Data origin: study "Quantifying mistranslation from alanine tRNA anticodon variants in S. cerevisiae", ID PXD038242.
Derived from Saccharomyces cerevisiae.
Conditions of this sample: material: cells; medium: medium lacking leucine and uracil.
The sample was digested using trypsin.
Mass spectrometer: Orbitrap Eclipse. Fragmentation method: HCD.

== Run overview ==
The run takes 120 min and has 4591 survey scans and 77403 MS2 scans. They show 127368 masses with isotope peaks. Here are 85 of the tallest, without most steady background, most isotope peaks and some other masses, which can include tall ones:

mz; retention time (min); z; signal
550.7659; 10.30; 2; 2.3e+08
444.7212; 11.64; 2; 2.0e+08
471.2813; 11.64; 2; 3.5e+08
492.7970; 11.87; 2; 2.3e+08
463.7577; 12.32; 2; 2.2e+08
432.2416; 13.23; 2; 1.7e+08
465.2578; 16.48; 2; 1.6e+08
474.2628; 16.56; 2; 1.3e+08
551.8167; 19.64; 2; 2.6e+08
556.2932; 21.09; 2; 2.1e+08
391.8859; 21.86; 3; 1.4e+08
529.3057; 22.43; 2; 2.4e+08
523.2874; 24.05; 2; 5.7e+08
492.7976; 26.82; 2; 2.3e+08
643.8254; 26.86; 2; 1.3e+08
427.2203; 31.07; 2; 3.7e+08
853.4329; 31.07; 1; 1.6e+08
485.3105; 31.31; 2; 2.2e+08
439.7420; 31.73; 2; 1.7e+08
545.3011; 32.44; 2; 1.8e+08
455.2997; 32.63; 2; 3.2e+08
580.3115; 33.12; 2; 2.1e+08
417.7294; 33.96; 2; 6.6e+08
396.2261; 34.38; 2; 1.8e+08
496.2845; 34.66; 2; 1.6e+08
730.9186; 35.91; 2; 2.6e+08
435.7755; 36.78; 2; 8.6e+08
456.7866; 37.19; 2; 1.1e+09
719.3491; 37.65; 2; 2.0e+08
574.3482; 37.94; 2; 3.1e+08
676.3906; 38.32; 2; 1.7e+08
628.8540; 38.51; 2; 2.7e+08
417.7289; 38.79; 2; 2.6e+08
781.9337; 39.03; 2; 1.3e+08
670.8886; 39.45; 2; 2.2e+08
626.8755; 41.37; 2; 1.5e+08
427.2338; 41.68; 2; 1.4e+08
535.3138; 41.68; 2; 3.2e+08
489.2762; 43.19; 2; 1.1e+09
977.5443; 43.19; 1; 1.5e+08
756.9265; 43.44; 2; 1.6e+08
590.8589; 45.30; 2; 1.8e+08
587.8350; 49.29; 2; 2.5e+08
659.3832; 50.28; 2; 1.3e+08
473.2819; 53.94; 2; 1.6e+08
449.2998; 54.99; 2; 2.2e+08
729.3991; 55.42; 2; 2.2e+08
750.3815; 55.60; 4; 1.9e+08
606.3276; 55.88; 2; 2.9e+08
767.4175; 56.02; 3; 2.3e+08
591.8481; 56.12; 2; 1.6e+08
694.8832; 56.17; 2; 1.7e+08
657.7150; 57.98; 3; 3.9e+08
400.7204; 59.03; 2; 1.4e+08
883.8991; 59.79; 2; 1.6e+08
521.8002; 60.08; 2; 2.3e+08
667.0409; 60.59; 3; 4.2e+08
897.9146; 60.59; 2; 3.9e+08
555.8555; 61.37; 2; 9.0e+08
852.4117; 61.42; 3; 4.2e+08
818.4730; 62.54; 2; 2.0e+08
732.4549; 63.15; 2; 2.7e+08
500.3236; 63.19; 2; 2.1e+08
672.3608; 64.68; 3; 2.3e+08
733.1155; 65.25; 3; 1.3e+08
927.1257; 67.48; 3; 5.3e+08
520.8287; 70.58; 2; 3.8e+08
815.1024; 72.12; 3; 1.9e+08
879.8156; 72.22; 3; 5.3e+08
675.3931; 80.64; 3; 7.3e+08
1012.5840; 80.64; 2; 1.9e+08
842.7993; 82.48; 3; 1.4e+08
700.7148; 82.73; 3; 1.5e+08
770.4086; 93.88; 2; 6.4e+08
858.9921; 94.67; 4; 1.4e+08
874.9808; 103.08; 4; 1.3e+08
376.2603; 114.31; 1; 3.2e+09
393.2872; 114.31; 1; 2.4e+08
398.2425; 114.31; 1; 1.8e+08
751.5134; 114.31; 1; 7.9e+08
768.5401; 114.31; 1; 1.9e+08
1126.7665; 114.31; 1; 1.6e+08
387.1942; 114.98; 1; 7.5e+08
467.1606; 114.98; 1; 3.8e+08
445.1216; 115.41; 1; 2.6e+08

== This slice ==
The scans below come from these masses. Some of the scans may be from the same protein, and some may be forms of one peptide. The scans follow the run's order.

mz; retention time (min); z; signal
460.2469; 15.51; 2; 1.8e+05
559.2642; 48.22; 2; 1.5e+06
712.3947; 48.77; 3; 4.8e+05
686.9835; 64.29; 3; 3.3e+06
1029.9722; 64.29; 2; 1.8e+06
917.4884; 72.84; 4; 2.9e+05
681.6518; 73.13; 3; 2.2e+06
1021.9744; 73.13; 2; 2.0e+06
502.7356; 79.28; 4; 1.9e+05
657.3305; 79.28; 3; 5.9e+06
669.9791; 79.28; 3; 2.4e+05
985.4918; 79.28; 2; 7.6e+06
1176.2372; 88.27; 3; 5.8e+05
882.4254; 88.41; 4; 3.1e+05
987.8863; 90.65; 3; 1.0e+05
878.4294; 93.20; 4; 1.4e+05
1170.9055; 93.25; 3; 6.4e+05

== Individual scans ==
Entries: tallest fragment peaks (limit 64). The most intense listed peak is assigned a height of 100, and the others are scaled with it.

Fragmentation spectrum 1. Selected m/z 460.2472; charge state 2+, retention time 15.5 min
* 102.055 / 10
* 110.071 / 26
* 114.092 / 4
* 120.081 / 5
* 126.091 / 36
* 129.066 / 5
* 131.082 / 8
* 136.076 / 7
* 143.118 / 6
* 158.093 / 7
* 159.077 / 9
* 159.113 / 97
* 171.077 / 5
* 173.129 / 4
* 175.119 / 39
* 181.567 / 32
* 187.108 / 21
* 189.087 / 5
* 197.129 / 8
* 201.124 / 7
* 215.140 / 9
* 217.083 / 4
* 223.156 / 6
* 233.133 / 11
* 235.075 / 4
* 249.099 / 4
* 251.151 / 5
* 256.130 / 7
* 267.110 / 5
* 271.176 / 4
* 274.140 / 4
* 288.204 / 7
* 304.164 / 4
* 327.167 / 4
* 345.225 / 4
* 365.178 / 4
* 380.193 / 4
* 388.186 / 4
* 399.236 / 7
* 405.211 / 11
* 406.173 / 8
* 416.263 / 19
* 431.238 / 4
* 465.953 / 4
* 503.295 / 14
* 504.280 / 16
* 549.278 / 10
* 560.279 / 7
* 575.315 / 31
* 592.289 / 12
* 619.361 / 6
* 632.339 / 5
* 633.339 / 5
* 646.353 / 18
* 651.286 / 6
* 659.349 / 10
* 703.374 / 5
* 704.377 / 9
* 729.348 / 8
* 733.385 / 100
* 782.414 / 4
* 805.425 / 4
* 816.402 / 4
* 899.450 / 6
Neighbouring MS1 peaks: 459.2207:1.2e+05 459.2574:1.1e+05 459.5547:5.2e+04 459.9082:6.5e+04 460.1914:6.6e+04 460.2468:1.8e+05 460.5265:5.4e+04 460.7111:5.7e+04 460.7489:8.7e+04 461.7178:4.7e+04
Sequences that fit: {"SVSAAVTER": "near certain"}
Fragment matches: immonium E (102.055) | internal-SA-CO (131.082) | y1-NH3 (158.093) | internal-SA (159.077) | a2 (159.113) | internal-VT-CO (173.129) | y1 (175.119) | b2 (187.108) | internal-VT (201.124) | b3-H2O (256.130) | b3 (274.140) | y2 (304.164) | b4-H2O (327.167) | y3-NH3 (388.186) | y3 (405.211) | y4 (504.280) | y5 (575.315) | y6 (646.353) | y7 (733.385)

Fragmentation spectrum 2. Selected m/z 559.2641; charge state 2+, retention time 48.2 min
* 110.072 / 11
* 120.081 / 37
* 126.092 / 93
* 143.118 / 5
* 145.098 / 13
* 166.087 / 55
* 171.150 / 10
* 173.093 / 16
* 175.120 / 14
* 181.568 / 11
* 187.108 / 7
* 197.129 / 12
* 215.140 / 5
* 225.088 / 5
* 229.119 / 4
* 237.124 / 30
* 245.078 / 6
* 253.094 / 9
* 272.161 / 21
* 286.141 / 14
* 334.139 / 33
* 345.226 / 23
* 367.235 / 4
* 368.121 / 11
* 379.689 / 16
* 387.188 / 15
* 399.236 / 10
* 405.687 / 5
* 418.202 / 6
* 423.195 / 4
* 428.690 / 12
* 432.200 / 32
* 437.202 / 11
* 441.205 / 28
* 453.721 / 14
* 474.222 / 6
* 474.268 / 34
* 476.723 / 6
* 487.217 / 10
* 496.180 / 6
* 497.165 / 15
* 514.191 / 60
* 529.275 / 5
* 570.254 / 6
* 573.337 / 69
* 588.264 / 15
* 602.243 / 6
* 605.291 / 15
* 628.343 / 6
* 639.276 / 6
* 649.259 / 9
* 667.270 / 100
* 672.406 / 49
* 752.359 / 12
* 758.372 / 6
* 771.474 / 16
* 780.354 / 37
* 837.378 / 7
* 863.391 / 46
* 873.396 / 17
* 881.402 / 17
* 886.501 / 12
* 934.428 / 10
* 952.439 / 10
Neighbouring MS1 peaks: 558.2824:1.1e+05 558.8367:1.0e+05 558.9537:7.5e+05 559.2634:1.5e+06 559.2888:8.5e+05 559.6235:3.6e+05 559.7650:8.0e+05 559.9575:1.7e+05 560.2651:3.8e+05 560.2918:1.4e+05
Sequences that fit: {"HDDEK(+42.01)LTAF": "near certain"}
Fragment matches: immonium H (110.072) | immonium F (120.081) | immonium K(ac)-NH3 (126.092) | immonium K(ac) (143.118) | internal-TA-CO (145.098) | y1 (166.087) | internal-TA (173.093) | internal-LT-H2O (197.129) | internal-LT (215.140) | y2 (237.124) | internal-DE (245.078) | b2 (253.094) | b5 2+ (334.139) | b3 (368.121) | b7-H2O 2+ (432.200) | b7 2+ (441.205) | b8 2+ (476.723) | b4 (497.165) | a5 (639.276) | b5-H2O (649.259) | b5 (667.270) | a6 (752.359) | b6 (780.354) | b7-H2O (863.391) | b7 (881.402) | b8-H2O (934.428) | b8 (952.439)

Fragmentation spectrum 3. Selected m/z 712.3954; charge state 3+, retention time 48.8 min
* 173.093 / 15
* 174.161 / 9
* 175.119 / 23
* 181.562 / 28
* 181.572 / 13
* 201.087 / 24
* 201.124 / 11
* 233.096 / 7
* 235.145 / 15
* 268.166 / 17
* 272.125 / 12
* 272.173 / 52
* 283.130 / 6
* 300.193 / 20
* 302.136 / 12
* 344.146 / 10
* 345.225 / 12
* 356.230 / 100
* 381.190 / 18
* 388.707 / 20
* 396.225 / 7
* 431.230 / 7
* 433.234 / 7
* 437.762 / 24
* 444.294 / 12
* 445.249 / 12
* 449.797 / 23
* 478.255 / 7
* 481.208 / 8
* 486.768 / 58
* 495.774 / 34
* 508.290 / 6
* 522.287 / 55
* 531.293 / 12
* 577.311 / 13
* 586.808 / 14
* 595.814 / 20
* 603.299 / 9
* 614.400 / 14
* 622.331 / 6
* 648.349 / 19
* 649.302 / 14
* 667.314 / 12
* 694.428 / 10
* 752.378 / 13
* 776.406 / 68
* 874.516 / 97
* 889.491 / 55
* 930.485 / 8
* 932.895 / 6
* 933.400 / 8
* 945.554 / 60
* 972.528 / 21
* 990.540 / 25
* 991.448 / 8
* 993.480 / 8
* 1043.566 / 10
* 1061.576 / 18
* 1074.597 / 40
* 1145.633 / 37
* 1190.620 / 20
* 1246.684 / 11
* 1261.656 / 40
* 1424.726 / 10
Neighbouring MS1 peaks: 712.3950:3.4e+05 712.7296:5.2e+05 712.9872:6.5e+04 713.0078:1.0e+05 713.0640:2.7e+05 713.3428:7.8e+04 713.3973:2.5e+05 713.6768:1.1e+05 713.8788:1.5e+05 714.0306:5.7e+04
Sequences that fit: {"TAAHPVAQLTAEAYPK(+42.01)VK(+42.01)R": "very likely"}
Fragment matches: b2 (173.093) | y1 (175.119) | internal-AE (201.087) | internal-PK(+42.01) (268.166) | internal-AEA (272.125) | internal-TAE (302.136) | y2 (345.225) | y5 2+ (356.230) | b4 (381.190) | b8 2+ (388.707) | internal-PVAQ (396.225) | internal-YPK(+42.01) (431.230) | y6 2+ (437.762) | y3 (444.294) | b9 2+ (445.249) | b10-H2O 2+ (486.768) | b10 2+ (495.774) | b11-H2O 2+ (522.287) | b11 2+ (531.293) | b6 (577.311) | b12-H2O 2+ (586.808) | b12 2+ (595.814) | y4 (614.400) | b13-H2O 2+ (622.331) | b7 (648.349) | y5-NH3 (694.428) | b8 (776.406) | y6 (874.516) | b9 (889.491) | y7 (945.554) | b10-H2O (972.528) | b10 (990.540) | b11-H2O (1043.566) | b11 (1061.576) | y8 (1074.597) | y9 (1145.633) | b12 (1190.620) | y10 (1246.684) | b13 (1261.656) | b14 (1424.726)

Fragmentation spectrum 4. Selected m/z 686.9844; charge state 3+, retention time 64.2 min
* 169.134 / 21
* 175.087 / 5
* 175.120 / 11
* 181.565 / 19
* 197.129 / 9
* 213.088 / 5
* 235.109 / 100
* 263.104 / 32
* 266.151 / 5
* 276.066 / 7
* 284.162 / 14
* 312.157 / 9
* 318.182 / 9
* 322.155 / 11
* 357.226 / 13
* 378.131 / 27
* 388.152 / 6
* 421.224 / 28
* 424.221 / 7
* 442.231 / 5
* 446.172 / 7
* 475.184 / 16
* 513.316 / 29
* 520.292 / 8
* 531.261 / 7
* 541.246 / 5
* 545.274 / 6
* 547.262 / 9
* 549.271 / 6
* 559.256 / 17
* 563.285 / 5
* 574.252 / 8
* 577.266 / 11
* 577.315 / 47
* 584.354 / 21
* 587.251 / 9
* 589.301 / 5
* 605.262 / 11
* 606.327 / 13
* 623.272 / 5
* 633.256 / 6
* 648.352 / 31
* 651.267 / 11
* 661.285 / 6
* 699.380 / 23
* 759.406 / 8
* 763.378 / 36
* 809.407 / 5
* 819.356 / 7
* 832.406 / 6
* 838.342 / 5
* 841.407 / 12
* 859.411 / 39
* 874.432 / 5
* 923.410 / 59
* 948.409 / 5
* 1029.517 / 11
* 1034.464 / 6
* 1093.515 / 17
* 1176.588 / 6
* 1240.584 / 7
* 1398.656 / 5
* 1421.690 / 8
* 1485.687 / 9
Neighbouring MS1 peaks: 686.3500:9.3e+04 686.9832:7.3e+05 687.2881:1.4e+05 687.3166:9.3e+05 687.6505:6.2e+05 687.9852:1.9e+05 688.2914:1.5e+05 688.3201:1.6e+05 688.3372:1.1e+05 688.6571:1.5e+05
Sequences that fit: {"DFDPVSGTFK(+42.01)C(+57.02)DAGVVM(+15.99)R": "near certain"}
Fragment matches: internal-PV-CO (169.134) | y1 (175.120) | internal-PV (197.129) | internal-DP (213.088) | a2 (235.109) | b2 (263.104) | internal-PVS-H2O (266.151) | internal-C(+57.02)D (276.066) | internal-PVS (284.162) | internal-DPV (312.157) | internal-FK(+42.01) (318.182) | y2 (322.155) | y3-CH4SO (357.226) | b3 (378.131) | y3 (421.224) | internal-PVSGT (442.231) | internal-K(+42.01)C(+57.02)D (446.172) | b4 (475.184) | y5-CH4SO (513.316) | y4 (520.292) | y9 2+ (547.262) | b5 (574.252) | y5 (577.315) | y6-CH4SO (584.354) | internal-PVSGTF (589.301) | y6 (648.352) | b6 (661.285) | y7-CH4SO (699.380) | y7 (763.378) | y15-CH4SO 2+ (809.407) | b8 (819.356) | y15-H2O 2+ (832.406) | y15 2+ (841.407) | y8-CH4SO (859.411) | y8 (923.410) | b9-H2O (948.409) | y9-CH4SO (1029.517) | y9 (1093.515) | y10-CH4SO (1176.588) | y10 (1240.584) | y12 (1398.656) | y13-CH4SO (1421.690) | y13 (1485.687)

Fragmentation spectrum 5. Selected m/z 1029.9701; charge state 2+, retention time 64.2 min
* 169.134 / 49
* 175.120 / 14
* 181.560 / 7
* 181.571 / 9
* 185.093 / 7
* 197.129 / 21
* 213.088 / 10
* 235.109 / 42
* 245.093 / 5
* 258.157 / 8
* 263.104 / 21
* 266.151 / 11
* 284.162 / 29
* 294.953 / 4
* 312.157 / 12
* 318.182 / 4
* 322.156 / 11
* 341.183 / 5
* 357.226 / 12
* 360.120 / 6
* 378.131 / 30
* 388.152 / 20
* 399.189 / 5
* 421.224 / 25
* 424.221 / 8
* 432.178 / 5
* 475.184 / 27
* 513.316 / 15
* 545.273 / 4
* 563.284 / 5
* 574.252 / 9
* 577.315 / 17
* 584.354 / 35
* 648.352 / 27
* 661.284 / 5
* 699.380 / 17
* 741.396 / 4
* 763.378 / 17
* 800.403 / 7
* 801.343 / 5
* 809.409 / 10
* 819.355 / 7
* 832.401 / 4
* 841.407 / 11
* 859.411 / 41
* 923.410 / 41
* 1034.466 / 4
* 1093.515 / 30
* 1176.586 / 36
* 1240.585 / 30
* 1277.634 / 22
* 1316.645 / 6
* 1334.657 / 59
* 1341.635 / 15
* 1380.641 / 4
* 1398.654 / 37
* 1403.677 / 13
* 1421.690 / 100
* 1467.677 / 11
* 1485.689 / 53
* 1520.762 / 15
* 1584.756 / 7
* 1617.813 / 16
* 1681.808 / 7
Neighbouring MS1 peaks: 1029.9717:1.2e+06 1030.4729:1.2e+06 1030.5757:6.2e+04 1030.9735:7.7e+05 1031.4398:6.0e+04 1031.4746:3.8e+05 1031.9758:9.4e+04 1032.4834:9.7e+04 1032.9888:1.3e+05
The same neutral mass as scan 4, in a different charge state and at about the same time. Shared peaks include scan 4's y6, y7, y8, y9, y10, y12, y13 and y15 2+.
Sequences that fit: {"DFDPVSGTFK(+42.01)C(+57.02)DAGVVM(+15.99)R": "near certain"}
Fragment matches: internal-PV-CO (169.134) | y1 (175.120) | internal-DP-CO (185.093) | internal-PV (197.129) | internal-DP (213.088) | a2 (235.109) | b2-H2O (245.093) | y2-CH4SO (258.157) | b2 (263.104) | internal-PVS-H2O (266.151) | internal-PVS (284.162) | internal-DPV (312.157) | internal-FK(+42.01) (318.182) | y2 (322.156) | internal-PVSG (341.183) | y3-CH4SO (357.226) | b3-H2O (360.120) | b3 (378.131) | internal-DPVS (399.189) | y3 (421.224) | b4 (475.184) | y5-CH4SO (513.316) | b5 (574.252) | y5 (577.315) | y6-CH4SO (584.354) | y6 (648.352) | b6 (661.284) | y7-CH4SO (699.380) | y7 (763.378) | b8-H2O (801.343) | y15-CH4SO 2+ (809.409) | b8 (819.355) | y15-H2O 2+ (832.401) | y15 2+ (841.407) | y8-CH4SO (859.411) | y8 (923.410) | y9 (1093.515) | y10-CH4SO (1176.586) | y10 (1240.585) | y11-CH4SO (1277.634) | y12-CH4SO (1334.657) | y11 (1341.635) | y12-H2O (1380.641) | y12 (1398.654) | y13-CH4SO (1421.690) | y13-H2O (1467.677) | y13 (1485.689) | y14-CH4SO (1520.762) | y14 (1584.756) | y15-CH4SO (1617.813) | y15 (1681.808)

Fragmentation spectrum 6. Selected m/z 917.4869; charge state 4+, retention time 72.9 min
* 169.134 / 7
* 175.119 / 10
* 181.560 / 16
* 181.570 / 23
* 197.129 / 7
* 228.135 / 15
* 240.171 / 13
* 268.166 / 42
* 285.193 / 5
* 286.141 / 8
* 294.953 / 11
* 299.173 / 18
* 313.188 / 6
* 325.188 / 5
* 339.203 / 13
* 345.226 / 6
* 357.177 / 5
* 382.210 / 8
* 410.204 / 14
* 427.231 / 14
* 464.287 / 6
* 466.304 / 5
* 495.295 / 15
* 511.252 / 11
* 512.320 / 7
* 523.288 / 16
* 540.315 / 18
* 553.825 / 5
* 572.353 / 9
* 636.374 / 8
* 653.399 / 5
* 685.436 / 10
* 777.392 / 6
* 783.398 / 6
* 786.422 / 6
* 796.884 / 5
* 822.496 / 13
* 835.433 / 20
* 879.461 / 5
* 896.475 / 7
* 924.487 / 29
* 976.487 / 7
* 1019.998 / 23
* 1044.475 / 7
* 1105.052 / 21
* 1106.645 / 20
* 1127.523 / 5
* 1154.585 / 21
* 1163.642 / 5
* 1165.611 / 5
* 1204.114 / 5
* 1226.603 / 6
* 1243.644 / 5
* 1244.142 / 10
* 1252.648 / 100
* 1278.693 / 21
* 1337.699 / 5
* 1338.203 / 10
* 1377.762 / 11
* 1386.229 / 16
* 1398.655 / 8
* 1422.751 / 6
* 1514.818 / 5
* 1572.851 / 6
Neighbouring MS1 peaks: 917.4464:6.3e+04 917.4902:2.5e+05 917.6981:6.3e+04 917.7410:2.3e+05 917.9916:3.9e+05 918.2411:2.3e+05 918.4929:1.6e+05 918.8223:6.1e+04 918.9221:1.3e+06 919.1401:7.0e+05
Sequences that fit: {"LNAAGLIGDAPK(+42.01)PVVK(+42.01)SC(+57.02)GYGHVGDGNIHLNIAVR": "very likely"}
Fragment matches: internal-PV-CO (169.134) | y1 (175.119) | internal-PV (197.129) | b2 (228.135) | internal-PK(+42.01)-CO (240.171) | internal-PK(+42.01) (268.166) | internal-IGD (286.141) | b3 (299.173) | internal-AAGL (313.188) | internal-APK(+42.01) (339.203) | y3 (345.226) | internal-IGDA (357.177) | b5-NH3 (410.204) | b5 (427.231) | internal-PK(+42.01)PV (464.287) | internal-K(+42.01)PVV (466.304) | a6 (512.320) | b6-NH3 (523.288) | b6 (540.315) | y10 2+ (553.825) | y5 (572.353) | b7-NH3 (636.374) | b7 (653.399) | y6 (685.436) | y15 2+ (786.422) | y7 (822.496) | y23 3+ (835.433) | b10-NH3 (879.461) | y25 3+ (924.487) | y18 2+ (976.487) | y19 2+ (1019.998) | y20 2+ (1105.052) | y10 (1106.645) | y21 2+ (1154.585) | b12 (1163.642) | y22 2+ (1204.114) | y23-NH3 2+ (1244.142) | y23 2+ (1252.648) | y12 (1278.693) | y24 2+ (1337.699) | y24 2+ isotope (1338.203) | y13 (1377.762) | y25 2+ (1386.229) | y14 (1514.818)

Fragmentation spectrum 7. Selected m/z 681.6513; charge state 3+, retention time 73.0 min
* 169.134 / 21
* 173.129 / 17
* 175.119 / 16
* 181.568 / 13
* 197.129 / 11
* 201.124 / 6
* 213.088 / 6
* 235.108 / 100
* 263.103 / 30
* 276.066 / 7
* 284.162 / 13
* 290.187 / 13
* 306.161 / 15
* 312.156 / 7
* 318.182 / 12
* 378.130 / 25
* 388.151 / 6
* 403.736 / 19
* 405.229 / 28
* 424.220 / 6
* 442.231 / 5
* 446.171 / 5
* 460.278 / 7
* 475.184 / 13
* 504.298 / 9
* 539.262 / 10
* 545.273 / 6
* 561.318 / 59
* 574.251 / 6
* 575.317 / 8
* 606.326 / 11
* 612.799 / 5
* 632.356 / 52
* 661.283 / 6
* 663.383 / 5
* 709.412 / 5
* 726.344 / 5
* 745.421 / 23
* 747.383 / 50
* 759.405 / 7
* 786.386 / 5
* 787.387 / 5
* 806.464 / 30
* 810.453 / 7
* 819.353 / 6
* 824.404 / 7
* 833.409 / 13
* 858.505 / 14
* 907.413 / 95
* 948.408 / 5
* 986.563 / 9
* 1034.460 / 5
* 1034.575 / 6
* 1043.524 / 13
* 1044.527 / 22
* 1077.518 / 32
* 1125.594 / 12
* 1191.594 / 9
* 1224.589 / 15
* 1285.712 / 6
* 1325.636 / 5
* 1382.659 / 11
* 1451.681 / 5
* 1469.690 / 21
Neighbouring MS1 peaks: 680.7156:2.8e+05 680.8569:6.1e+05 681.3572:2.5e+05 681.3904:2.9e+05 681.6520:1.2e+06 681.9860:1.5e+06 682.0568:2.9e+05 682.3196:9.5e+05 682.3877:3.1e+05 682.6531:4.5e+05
Against scan 5, this peptide measures about 15.99 Da lighter. Recurring here: that scan's b2, b3, b4, b5, b6, b8 and y1. Moved by the same mass: scan 5's y2 to 306.161, y3 to 405.229, y5 to 561.318, y6 to 632.356, y7 to 747.383.
Sequences that fit: {"DFDPVSGTFK(+42.01)C(+57.02)DAGVVMR": "near certain"}
Fragment matches: internal-PV-CO (169.134) | y1 (175.119) | internal-PV (197.129) | internal-DP (213.088) | a2 (235.108) | b2 (263.103) | internal-C(+57.02)D (276.066) | internal-PVS (284.162) | internal-FK(+42.01)-CO (290.187) | y2 (306.161) | internal-DPV (312.156) | internal-FK(+42.01) (318.182) | b3 (378.130) | y3 (405.229) | internal-PVSGT (442.231) | internal-K(+42.01)C(+57.02)D (446.171) | b4 (475.184) | y4 (504.298) | y9 2+ (539.262) | y5 (561.318) | b5 (574.251) | y10 2+ (612.799) | y6 (632.356) | b6 (661.283) | y13-H2O 2+ (726.344) | y7 (747.383) | b8 (819.353) | y15-H2O 2+ (824.404) | y15 2+ (833.409) | y8 (907.413) | b9-H2O (948.408) | y9 (1077.518) | y10 (1224.589) | y11 (1325.636) | y12 (1382.659) | y13-H2O (1451.681) | y13 (1469.690)

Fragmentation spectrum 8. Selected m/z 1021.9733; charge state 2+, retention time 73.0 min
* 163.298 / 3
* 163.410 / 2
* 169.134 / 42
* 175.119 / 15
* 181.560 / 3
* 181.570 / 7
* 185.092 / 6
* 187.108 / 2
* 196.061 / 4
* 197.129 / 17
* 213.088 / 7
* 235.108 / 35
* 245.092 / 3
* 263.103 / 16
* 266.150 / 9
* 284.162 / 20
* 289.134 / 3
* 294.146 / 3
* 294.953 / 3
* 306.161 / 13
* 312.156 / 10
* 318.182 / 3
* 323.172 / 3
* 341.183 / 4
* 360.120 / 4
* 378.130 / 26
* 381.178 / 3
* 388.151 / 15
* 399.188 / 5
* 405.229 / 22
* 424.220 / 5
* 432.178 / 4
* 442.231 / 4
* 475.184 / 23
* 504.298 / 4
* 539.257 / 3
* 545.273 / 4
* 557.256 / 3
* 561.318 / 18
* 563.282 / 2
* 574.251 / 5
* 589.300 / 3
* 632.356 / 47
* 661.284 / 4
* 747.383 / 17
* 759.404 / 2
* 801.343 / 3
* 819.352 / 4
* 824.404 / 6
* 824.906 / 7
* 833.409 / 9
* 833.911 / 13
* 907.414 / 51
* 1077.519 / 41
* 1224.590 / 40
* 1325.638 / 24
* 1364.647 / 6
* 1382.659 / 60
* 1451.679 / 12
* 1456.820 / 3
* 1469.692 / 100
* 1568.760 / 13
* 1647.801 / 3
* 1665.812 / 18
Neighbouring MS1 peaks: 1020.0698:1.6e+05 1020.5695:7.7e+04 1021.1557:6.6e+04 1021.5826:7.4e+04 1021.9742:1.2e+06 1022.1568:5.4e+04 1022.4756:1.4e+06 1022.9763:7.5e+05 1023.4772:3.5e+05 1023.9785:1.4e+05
Same neutral mass as scan 7, at another charge and at about the same time. Shared peaks include that scan's y7, y8, y9, y10, y11, y12, y13 and y15 2+.
Sequences that fit: {"DFDPVSGTFK(+42.01)C(+57.02)DAGVVMR": "near certain"}
Fragment matches: internal-PV-CO (169.134) | y1 (175.119) | internal-DP-CO (185.092) | internal-VS (187.108) | internal-PV (197.129) | internal-DP (213.088) | a2 (235.108) | b2-H2O (245.092) | b2 (263.103) | internal-PVS-H2O (266.150) | internal-PVS (284.162) | y2-NH3 (289.134) | y2 (306.161) | internal-DPV (312.156) | internal-FK(+42.01) (318.182) | internal-PVSG (341.183) | b3-H2O (360.120) | b3 (378.130) | internal-DPVS (399.188) | y3 (405.229) | internal-PVSGT (442.231) | b4 (475.184) | y4 (504.298) | y5 (561.318) | b5 (574.251) | internal-PVSGTF (589.300) | y6 (632.356) | b6 (661.284) | y7 (747.383) | b8-H2O (801.343) | b8 (819.352) | y15-H2O 2+ (824.404) | y15-H2O 2+ isotope (824.906) | y15 2+ (833.409) | y15 2+ isotope (833.911) | y8 (907.414) | y9 (1077.519) | y10 (1224.590) | y11 (1325.638) | y12-H2O (1364.647) | y12 (1382.659) | y13-H2O (1451.679) | y13 (1469.692) | y14 (1568.760) | y15-H2O (1647.801) | y15 (1665.812)

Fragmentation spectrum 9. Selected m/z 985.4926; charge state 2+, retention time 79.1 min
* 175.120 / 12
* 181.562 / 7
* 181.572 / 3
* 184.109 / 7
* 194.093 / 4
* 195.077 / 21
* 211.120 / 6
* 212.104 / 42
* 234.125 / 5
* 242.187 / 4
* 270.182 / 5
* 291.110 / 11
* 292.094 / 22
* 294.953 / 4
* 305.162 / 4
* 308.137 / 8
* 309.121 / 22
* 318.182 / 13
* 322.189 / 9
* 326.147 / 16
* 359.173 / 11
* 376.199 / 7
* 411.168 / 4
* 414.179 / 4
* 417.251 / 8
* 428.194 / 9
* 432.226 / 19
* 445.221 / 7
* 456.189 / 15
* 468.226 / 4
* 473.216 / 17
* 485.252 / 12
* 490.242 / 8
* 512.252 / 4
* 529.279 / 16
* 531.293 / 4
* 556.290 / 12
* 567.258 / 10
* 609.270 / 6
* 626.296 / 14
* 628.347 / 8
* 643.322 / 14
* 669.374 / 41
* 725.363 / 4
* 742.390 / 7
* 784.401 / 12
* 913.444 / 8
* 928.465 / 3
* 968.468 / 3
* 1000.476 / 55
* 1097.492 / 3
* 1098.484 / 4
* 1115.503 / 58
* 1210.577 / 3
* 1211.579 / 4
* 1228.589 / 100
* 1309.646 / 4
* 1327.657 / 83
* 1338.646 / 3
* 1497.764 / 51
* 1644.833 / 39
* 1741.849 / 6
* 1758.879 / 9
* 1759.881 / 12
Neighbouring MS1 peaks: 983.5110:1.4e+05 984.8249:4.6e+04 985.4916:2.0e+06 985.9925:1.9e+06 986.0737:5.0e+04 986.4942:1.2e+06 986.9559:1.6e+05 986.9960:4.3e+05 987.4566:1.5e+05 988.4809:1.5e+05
Sequences that fit: {"NPNFK(+42.01)VLDSEDLAYFR": "near certain"}
Fragment matches: y1 (175.120) | a2 (184.109) | b2-H2O (194.093) | b2-NH3 (195.077) | b2 (212.104) | internal-K(+42.01)V-CO (242.187) | internal-K(+42.01)V (270.182) | y2-NH3 (305.162) | b3-H2O (308.137) | b3-NH3 (309.121) | internal-FK(+42.01) (318.182) | y2 (322.189) | b3 (326.147) | internal-PNF (359.173) | internal-FK(+42.01)V (417.251) | internal-NFK(+42.01) (432.226) | a4 (445.221) | b4-NH3 (456.189) | y3-NH3 (468.226) | b4 (473.216) | y3 (485.252) | internal-PNFK(+42.01) (529.279) | internal-NFK(+42.01)V (531.293) | y4 (556.290) | b5-NH3 (626.296) | internal-PNFK(+42.01)V (628.347) | b5 (643.322) | y5 (669.374) | b6-NH3 (725.363) | b6 (742.390) | y6 (784.401) | y7 (913.444) | y15 2+ (928.465) | y8 (1000.476) | y9-H2O (1097.492) | y9-NH3 (1098.484) | y9 (1115.503) | y10-H2O (1210.577) | y10-H2O isotope (1211.579) | y10 (1228.589) | y11-H2O (1309.646) | y11 (1327.657) | y12 (1497.764) | y13 (1644.833) | y14-NH3 (1741.849) | y14 (1758.879) | y14 isotope (1759.881)

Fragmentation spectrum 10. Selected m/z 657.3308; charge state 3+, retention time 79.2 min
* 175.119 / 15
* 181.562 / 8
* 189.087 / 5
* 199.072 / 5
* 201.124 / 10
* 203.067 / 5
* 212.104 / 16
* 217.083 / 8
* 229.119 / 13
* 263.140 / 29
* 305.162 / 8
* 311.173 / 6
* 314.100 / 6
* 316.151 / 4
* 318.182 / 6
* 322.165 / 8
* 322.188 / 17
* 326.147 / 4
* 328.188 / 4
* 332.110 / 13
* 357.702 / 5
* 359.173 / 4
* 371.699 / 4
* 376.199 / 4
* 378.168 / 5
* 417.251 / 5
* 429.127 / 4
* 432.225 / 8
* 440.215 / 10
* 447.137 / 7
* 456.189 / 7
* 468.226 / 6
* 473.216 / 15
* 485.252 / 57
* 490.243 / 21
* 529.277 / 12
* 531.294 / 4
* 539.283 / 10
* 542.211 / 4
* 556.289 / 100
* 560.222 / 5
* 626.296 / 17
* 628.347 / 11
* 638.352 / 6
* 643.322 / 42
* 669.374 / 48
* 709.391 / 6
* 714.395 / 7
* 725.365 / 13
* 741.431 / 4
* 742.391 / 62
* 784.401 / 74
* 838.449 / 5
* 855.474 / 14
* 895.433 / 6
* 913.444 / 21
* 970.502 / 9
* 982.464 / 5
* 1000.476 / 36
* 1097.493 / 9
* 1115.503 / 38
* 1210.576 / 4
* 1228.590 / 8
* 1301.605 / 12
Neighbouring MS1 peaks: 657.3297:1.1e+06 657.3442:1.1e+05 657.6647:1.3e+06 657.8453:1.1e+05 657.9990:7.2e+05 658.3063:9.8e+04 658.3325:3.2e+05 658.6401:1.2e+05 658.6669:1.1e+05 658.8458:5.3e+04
Same neutral mass as scan 9, in a different charge state and at about the same time. Shared peaks include scan 9's y3, y4, y5, y6, y7, y8, y9 and y10.
Sequences that fit: {"NPNFK(+42.01)VLDSEDLAYFR": "near certain"}
Fragment matches: y1 (175.119) | internal-SE-CO (189.087) | internal-SE-H2O (199.072) | internal-LD-CO (201.124) | internal-DS (203.067) | b2 (212.104) | internal-SE (217.083) | internal-LD (229.119) | y2-NH3 (305.162) | internal-DSE-H2O (314.100) | internal-LDS (316.151) | internal-FK(+42.01) (318.182) | b5 2+ (322.165) | y2 (322.188) | b3 (326.147) | internal-VLD (328.188) | internal-DSE (332.110) | internal-PNF (359.173) | b6 2+ (371.699) | internal-FK(+42.01)V (417.251) | internal-NFK(+42.01) (432.225) | internal-DSED (447.137) | b4-NH3 (456.189) | y3-NH3 (468.226) | b4 (473.216) | y3 (485.252) | internal-PNFK(+42.01) (529.277) | internal-NFK(+42.01)V (531.294) | y4 (556.289) | b5-NH3 (626.296) | internal-PNFK(+42.01)V (628.347) | b5 (643.322) | y5 (669.374) | a6 (714.395) | b6-NH3 (725.365) | internal-PNFK(+42.01)VL (741.431) | b6 (742.391) | y6 (784.401) | b7-NH3 (838.449) | b7 (855.474) | y7-H2O (895.433) | y7 (913.444) | b8 (970.502) | y8-H2O (982.464) | y8 (1000.476) | y9-H2O (1097.493) | y9 (1115.503) | y10-H2O (1210.576) | y10 (1228.590) | b11 (1301.605)

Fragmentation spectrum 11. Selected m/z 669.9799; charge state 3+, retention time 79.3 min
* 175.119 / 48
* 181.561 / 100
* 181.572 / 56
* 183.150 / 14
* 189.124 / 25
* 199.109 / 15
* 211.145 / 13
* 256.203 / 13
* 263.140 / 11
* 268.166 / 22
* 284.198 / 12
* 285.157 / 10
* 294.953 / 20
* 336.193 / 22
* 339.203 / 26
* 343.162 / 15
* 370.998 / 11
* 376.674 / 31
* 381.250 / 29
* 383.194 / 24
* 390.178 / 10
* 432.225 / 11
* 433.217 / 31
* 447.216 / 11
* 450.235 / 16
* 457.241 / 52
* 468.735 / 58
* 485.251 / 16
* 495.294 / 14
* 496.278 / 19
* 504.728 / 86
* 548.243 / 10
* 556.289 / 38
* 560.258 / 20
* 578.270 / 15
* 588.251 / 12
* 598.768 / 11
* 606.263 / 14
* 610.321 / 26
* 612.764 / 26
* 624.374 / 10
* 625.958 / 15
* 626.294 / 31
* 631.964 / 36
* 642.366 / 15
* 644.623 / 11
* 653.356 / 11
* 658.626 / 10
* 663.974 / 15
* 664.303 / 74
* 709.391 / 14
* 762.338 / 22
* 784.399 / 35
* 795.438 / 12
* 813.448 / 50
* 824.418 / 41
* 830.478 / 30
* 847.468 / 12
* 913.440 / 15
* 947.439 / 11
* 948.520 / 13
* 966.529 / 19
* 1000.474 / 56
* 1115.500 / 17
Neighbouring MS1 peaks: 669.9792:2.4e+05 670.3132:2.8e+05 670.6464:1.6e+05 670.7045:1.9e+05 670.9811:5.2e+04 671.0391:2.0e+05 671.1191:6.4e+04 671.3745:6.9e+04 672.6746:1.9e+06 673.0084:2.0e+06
Sequences that fit: no confident match

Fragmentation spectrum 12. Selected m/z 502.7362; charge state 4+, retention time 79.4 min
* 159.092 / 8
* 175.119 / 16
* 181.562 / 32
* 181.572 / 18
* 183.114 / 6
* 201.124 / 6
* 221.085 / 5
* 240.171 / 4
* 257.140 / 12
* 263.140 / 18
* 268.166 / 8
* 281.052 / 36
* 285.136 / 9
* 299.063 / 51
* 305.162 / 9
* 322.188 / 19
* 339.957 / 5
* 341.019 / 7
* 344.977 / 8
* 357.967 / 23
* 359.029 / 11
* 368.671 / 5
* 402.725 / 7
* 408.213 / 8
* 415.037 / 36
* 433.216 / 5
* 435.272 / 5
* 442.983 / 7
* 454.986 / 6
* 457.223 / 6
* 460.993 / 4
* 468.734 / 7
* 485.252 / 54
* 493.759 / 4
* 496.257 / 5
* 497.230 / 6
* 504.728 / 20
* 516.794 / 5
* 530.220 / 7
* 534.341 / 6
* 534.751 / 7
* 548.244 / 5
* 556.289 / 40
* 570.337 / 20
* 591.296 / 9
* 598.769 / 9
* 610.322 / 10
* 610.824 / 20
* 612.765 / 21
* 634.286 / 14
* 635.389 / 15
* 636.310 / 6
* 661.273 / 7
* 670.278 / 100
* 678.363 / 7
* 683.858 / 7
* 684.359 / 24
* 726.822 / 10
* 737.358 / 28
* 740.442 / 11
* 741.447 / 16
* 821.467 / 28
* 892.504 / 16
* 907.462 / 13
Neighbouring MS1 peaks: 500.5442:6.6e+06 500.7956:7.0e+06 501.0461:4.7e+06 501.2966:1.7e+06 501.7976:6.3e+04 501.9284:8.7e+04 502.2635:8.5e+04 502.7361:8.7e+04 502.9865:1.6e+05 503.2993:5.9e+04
Sequences that fit: no reliable match

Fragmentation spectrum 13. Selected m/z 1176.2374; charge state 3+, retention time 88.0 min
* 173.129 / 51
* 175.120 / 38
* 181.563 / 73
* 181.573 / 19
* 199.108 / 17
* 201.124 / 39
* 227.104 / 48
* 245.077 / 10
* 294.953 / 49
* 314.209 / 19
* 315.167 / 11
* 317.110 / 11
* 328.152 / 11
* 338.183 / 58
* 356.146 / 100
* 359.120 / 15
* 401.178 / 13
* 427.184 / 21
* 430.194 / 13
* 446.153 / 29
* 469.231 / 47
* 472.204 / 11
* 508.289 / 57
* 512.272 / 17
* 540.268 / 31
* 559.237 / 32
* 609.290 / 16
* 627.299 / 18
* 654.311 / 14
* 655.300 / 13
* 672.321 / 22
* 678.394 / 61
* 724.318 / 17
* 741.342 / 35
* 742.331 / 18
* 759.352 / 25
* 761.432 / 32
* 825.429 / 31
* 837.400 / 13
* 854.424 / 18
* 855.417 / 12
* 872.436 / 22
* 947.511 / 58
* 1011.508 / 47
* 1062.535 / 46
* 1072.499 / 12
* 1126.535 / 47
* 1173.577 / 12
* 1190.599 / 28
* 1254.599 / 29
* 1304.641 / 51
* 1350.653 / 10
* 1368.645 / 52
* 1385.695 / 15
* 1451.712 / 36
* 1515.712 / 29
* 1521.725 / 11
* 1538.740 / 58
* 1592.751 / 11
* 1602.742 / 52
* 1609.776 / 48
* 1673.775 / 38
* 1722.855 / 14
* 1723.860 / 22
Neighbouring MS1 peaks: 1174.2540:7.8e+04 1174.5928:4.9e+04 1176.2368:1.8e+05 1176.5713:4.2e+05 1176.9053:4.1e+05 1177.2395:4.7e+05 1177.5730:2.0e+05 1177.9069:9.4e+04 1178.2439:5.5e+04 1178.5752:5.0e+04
Sequences that fit: {"SILSNDEILNSQAPEELASFNQDWM(+15.99)K(+42.01)K(+42.01)YR": "very likely"}
Fragment matches: a2 (173.129) | y1 (175.120) | internal-PE-CO (199.108) | b2 (201.124) | internal-PE (227.104) | internal-DE (245.077) | b3 (314.209) | internal-LSN (315.167) | internal-SND (317.110) | y2 (338.183) | internal-PEE (356.146) | internal-NDE (359.120) | internal-NSQA (401.178) | internal-APEE (427.184) | internal-LSND (430.194) | internal-SNDE (446.153) | internal-PEEL (469.231) | internal-NDEI (472.204) | y3 (508.289) | internal-PEELA (540.268) | internal-PEELAS (627.299) | y4 (678.394) | b7-H2O (741.342) | b7-NH3 (742.331) | b7 (759.352) | y5-CH4SO (761.432) | y5 (825.429) | y12 2+ (837.400) | b8-H2O (854.424) | b8-NH3 (855.417) | b8 (872.436) | y6-CH4SO (947.511) | y6 (1011.508) | y7-CH4SO (1062.535) | y7 (1126.535) | y8-CH4SO (1190.599) | y8 (1254.599) | y9-CH4SO (1304.641) | y9 (1368.645) | b13 (1385.695) | y10-CH4SO (1451.712) | y10 (1515.712) | y11-CH4SO (1538.740) | y11 (1602.742) | y12-CH4SO (1609.776) | y12 (1673.775) | y13-CH4SO (1722.855) | y13-CH4SO isotope (1723.860)

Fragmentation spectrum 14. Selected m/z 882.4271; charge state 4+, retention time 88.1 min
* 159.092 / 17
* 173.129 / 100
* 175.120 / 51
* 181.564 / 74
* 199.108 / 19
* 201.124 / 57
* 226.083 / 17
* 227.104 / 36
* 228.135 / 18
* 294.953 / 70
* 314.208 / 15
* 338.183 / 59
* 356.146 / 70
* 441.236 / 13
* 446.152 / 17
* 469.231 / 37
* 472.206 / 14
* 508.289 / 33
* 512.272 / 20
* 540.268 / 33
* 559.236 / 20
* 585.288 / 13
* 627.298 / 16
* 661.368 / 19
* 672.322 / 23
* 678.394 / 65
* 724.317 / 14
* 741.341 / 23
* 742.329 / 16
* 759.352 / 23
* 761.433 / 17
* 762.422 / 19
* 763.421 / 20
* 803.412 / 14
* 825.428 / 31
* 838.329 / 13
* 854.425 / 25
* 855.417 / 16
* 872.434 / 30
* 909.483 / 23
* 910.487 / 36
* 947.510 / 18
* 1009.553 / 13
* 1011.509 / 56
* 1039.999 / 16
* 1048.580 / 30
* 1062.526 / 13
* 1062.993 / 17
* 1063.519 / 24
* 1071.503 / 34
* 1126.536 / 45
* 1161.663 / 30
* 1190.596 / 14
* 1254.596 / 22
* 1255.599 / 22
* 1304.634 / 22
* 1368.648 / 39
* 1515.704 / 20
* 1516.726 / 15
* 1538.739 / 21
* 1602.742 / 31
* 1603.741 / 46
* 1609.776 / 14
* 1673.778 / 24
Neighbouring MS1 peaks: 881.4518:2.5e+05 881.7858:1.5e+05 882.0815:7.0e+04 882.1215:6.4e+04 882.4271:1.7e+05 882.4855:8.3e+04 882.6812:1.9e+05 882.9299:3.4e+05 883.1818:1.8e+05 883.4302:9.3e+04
The same neutral mass as scan 13, in a different charge state and at about the same time. Shared peaks include scan 13's y5, y6, y7, y8, y9, y10, y11 and y12.
Sequences that fit: {"SILSNDEILNSQAPEELASFNQDWM(+15.99)K(+42.01)K(+42.01)YR": "very likely"}
Fragment matches: immonium W (159.092) | a2 (173.129) | y1 (175.120) | internal-PE-CO (199.108) | b2 (201.124) | internal-PE (227.104) | internal-LN (228.135) | b3 (314.208) | y2 (338.183) | internal-PEE (356.146) | internal-SNDE (446.152) | internal-PEEL (469.231) | internal-NDEI (472.206) | y3 (508.289) | internal-PEELA (540.268) | internal-PEELAS (627.298) | y4-NH3 (661.368) | y4 (678.394) | b7-H2O (741.341) | b7-NH3 (742.329) | b7 (759.352) | y5-CH4SO (761.433) | y5 (825.428) | b8-H2O (854.425) | b8-NH3 (855.417) | b8 (872.434) | y6-CH4SO (947.510) | y6 (1011.509) | y16-NH3 2+ (1062.993) | y16 2+ (1071.503) | y7 (1126.536) | y8-CH4SO (1190.596) | y8 (1254.596) | y8 isotope (1255.599) | y9-CH4SO (1304.634) | y9 (1368.648) | y10 (1515.704) | y11-CH4SO (1538.739) | y11 (1602.742) | y11 isotope (1603.741) | y12-CH4SO (1609.776) | y12 (1673.778)

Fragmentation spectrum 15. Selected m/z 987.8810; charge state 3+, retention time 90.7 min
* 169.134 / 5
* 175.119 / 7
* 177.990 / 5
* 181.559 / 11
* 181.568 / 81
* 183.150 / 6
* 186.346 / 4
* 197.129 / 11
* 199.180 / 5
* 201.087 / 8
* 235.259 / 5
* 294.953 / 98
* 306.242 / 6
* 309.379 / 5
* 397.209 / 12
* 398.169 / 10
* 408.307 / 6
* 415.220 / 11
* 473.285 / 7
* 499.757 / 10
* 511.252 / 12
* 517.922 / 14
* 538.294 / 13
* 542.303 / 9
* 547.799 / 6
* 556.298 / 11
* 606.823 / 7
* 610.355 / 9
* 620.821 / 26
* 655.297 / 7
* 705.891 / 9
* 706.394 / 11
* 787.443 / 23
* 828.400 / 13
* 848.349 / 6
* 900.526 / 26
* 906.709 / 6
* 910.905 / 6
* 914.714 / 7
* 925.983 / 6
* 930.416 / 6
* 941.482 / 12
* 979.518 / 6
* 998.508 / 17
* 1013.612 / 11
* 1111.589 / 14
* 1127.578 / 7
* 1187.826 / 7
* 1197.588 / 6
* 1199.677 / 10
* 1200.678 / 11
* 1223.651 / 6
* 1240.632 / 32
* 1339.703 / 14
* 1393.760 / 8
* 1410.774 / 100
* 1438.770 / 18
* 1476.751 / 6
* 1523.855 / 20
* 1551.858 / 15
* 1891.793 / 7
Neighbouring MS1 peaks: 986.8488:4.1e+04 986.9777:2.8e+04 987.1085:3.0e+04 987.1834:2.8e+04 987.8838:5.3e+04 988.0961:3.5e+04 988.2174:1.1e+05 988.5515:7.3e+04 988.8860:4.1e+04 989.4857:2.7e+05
Sequences that fit: {"YGSLHGNVLGLEVVLPNGEIISNINALR": "near certain"}
Fragment matches: y1 (175.119) | internal-PNGE (398.169) | y4 (473.285) | b10 2+ (499.757) | internal-PNGEI (511.252) | b11 2+ (556.298) | b12 2+ (620.821) | y13 2+ (705.891) | y13 2+ isotope (706.394) | y7 (787.443) | b8 (828.400) | y8 (900.526) | b9 (941.482) | b10 (998.508) | y9 (1013.612) | b11 (1111.589) | y11 (1199.677) | y11 isotope (1200.678) | b12 (1240.632) | b13 (1339.703) | y13 (1410.774) | b14 (1438.770) | y14 (1523.855) | b15 (1551.858)

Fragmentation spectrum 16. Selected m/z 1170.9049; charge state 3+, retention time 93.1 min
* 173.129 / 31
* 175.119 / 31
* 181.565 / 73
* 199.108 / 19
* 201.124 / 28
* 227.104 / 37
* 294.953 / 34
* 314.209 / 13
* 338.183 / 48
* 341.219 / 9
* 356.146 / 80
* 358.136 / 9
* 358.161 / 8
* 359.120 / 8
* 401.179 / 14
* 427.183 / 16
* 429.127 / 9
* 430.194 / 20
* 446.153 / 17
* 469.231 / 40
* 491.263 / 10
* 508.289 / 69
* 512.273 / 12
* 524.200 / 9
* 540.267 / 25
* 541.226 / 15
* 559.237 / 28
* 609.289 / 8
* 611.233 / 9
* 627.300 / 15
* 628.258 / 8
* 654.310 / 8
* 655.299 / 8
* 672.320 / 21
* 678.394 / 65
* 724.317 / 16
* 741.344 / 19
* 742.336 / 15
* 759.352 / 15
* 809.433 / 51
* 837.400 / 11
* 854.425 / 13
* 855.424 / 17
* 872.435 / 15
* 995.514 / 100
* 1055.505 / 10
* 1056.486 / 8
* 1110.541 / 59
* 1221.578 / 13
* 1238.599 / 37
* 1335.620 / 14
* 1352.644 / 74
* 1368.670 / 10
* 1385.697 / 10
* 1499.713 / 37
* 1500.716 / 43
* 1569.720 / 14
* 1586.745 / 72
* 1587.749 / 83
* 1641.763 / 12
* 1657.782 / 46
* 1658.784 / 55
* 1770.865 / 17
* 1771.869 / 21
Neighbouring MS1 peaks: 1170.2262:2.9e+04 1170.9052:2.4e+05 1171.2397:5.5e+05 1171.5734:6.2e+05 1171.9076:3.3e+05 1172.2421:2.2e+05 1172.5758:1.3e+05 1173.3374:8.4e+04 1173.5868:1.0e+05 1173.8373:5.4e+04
Compared with scan 14, this peptide measures about 15.99 Da lighter. Shared peaks include that scan's b2, b3, b7, b8, y1, y2, y3 and y4. Moved by the same mass: that scan's y5 to 809.433, y6 to 995.514, y7 to 1110.541, y8 to 1238.599, y9 to 1352.644.
Sequences that fit: {"SILSNDEILNSQAPEELASFNQDWMK(+42.01)K(+42.01)YR": "very likely"}
Fragment matches: a2 (173.129) | y1 (175.119) | internal-PE-CO (199.108) | b2 (201.124) | internal-PE (227.104) | b3 (314.209) | y2 (338.183) | internal-K(+42.01)K(+42.01) (341.219) | internal-PEE (356.146) | internal-NQD (358.136) | internal-DEI (358.161) | internal-NDE (359.120) | internal-NSQA (401.179) | internal-APEE (427.183) | internal-LSND (430.194) | internal-SNDE (446.153) | internal-PEEL (469.231) | y3-NH3 (491.263) | y3 (508.289) | internal-PEELA (540.267) | internal-PEELAS (627.300) | y4 (678.394) | b7-H2O (741.344) | b7 (759.352) | y5 (809.433) | b8-H2O (854.425) | b8 (872.435) | y6 (995.514) | y7 (1110.541) | y8-NH3 (1221.578) | y8 (1238.599) | y9-NH3 (1335.620) | y9 (1352.644) | b13-NH3 (1368.670) | b13 (1385.697) | y10 (1499.713) | y10 isotope (1500.716) | y11-NH3 (1569.720) | y11 (1586.745) | y11 isotope (1587.749) | y12 (1657.782) | y12 isotope (1658.784) | y13 (1770.865) | y13 isotope (1771.869)

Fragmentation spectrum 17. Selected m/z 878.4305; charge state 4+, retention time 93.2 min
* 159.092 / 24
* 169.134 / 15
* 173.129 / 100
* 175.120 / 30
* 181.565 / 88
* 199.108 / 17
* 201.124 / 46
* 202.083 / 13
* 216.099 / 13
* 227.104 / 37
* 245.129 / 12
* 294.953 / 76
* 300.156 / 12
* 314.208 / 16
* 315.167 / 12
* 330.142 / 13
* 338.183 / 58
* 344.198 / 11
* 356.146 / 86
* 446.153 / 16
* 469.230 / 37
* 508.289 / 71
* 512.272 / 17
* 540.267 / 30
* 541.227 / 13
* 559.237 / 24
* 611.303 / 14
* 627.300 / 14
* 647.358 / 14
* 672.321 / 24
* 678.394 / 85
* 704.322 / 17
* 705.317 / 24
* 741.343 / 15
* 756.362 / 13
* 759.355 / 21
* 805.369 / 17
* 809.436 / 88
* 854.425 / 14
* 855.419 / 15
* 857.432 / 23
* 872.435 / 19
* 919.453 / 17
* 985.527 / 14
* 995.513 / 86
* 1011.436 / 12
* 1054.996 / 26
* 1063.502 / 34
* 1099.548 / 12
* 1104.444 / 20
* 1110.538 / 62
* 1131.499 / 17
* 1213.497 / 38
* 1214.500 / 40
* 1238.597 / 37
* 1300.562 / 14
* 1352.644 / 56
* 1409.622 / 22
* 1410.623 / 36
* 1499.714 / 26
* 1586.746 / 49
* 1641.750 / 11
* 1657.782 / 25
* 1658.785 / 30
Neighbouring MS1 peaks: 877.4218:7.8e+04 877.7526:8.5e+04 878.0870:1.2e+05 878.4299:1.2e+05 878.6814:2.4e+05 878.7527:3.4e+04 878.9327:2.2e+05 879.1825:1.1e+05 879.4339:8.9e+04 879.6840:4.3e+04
Same neutral mass as scan 16, at another charge and at about the same time. Recurring here: scan 16's y5, y6, y7, y8, y9, y10, y11 and y12.
Sequences that fit: {"SILSNDEILNSQAPEELASFNQDWMK(+42.01)K(+42.01)YR": "very likely"}
Fragment matches: immonium W (159.092) | a2 (173.129) | y1 (175.120) | internal-PE-CO (199.108) | b2 (201.124) | internal-SN (202.083) | internal-SQ (216.099) | internal-PE (227.104) | b3 (314.208) | internal-LSN (315.167) | internal-NSQ (330.142) | y2 (338.183) | internal-PEE (356.146) | internal-SNDE (446.153) | internal-PEEL (469.230) | y3 (508.289) | internal-PEELA (540.267) | internal-PEELAS (627.300) | y4 (678.394) | b7-H2O (741.343) | b7 (759.355) | y5 (809.436) | b8-H2O (854.425) | b8-NH3 (855.419) | b8 (872.435) | b9 (985.527) | y6 (995.513) | y16-NH3 2+ (1054.996) | y16 2+ (1063.502) | y7 (1110.538) | y8 (1238.597) | y9 (1352.644) | y10 (1499.714) | y11 (1586.746) | y12 (1657.782) | y12 isotope (1658.785)

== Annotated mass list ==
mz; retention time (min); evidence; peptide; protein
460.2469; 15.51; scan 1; SVSAAVTER; DLD3
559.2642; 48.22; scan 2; HDDEK(+42.01)LTAF; DLD3
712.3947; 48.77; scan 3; TAAHPVAQLTAEAYPK(+42.01)VK(+42.01)R; DLD3
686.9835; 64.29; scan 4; DFDPVSGTFK(+42.01)C(+57.02)DAGVVM(+15.99)R; DLD3
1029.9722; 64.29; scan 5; DFDPVSGTFK(+42.01)C(+57.02)DAGVVM(+15.99)R; DLD3
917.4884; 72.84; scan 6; LNAAGLIGDAPK(+42.01)PVVK(+42.01)SC(+57.02)GYGHVGDGNIHLNIAVR; DLD3
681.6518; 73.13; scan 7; DFDPVSGTFK(+42.01)C(+57.02)DAGVVMR; DLD3
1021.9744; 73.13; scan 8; DFDPVSGTFK(+42.01)C(+57.02)DAGVVMR; DLD3
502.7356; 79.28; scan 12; unknown; -
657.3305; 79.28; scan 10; NPNFK(+42.01)VLDSEDLAYFR; DLD3
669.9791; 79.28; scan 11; unknown; -
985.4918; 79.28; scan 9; NPNFK(+42.01)VLDSEDLAYFR; DLD3
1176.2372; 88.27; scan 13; SILSNDEILNSQAPEELASFNQDWM(+15.99)K(+42.01)K(+42.01)YR; DLD3
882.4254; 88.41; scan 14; SILSNDEILNSQAPEELASFNQDWM(+15.99)K(+42.01)K(+42.01)YR; DLD3
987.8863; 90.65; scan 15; YGSLHGNVLGLEVVLPNGEIISNINALR; DLD3
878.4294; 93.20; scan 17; SILSNDEILNSQAPEELASFNQDWMK(+42.01)K(+42.01)YR; DLD3
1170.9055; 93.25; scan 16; SILSNDEILNSQAPEELASFNQDWMK(+42.01)K(+42.01)YR; DLD3

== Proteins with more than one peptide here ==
- Scans 1, 2, 3, 4, 5, 6, 7, 8, 9, 10, 13, 14, 15, 16 and 17: 8 peptides of D-2-hydroxyglutarate--pyruvate transhydrogenase DLD3 (DLD3, P39976). These scans cover residues 2-65, 126-143, 184-211, 319-327 and 383-426 of its 496 residues.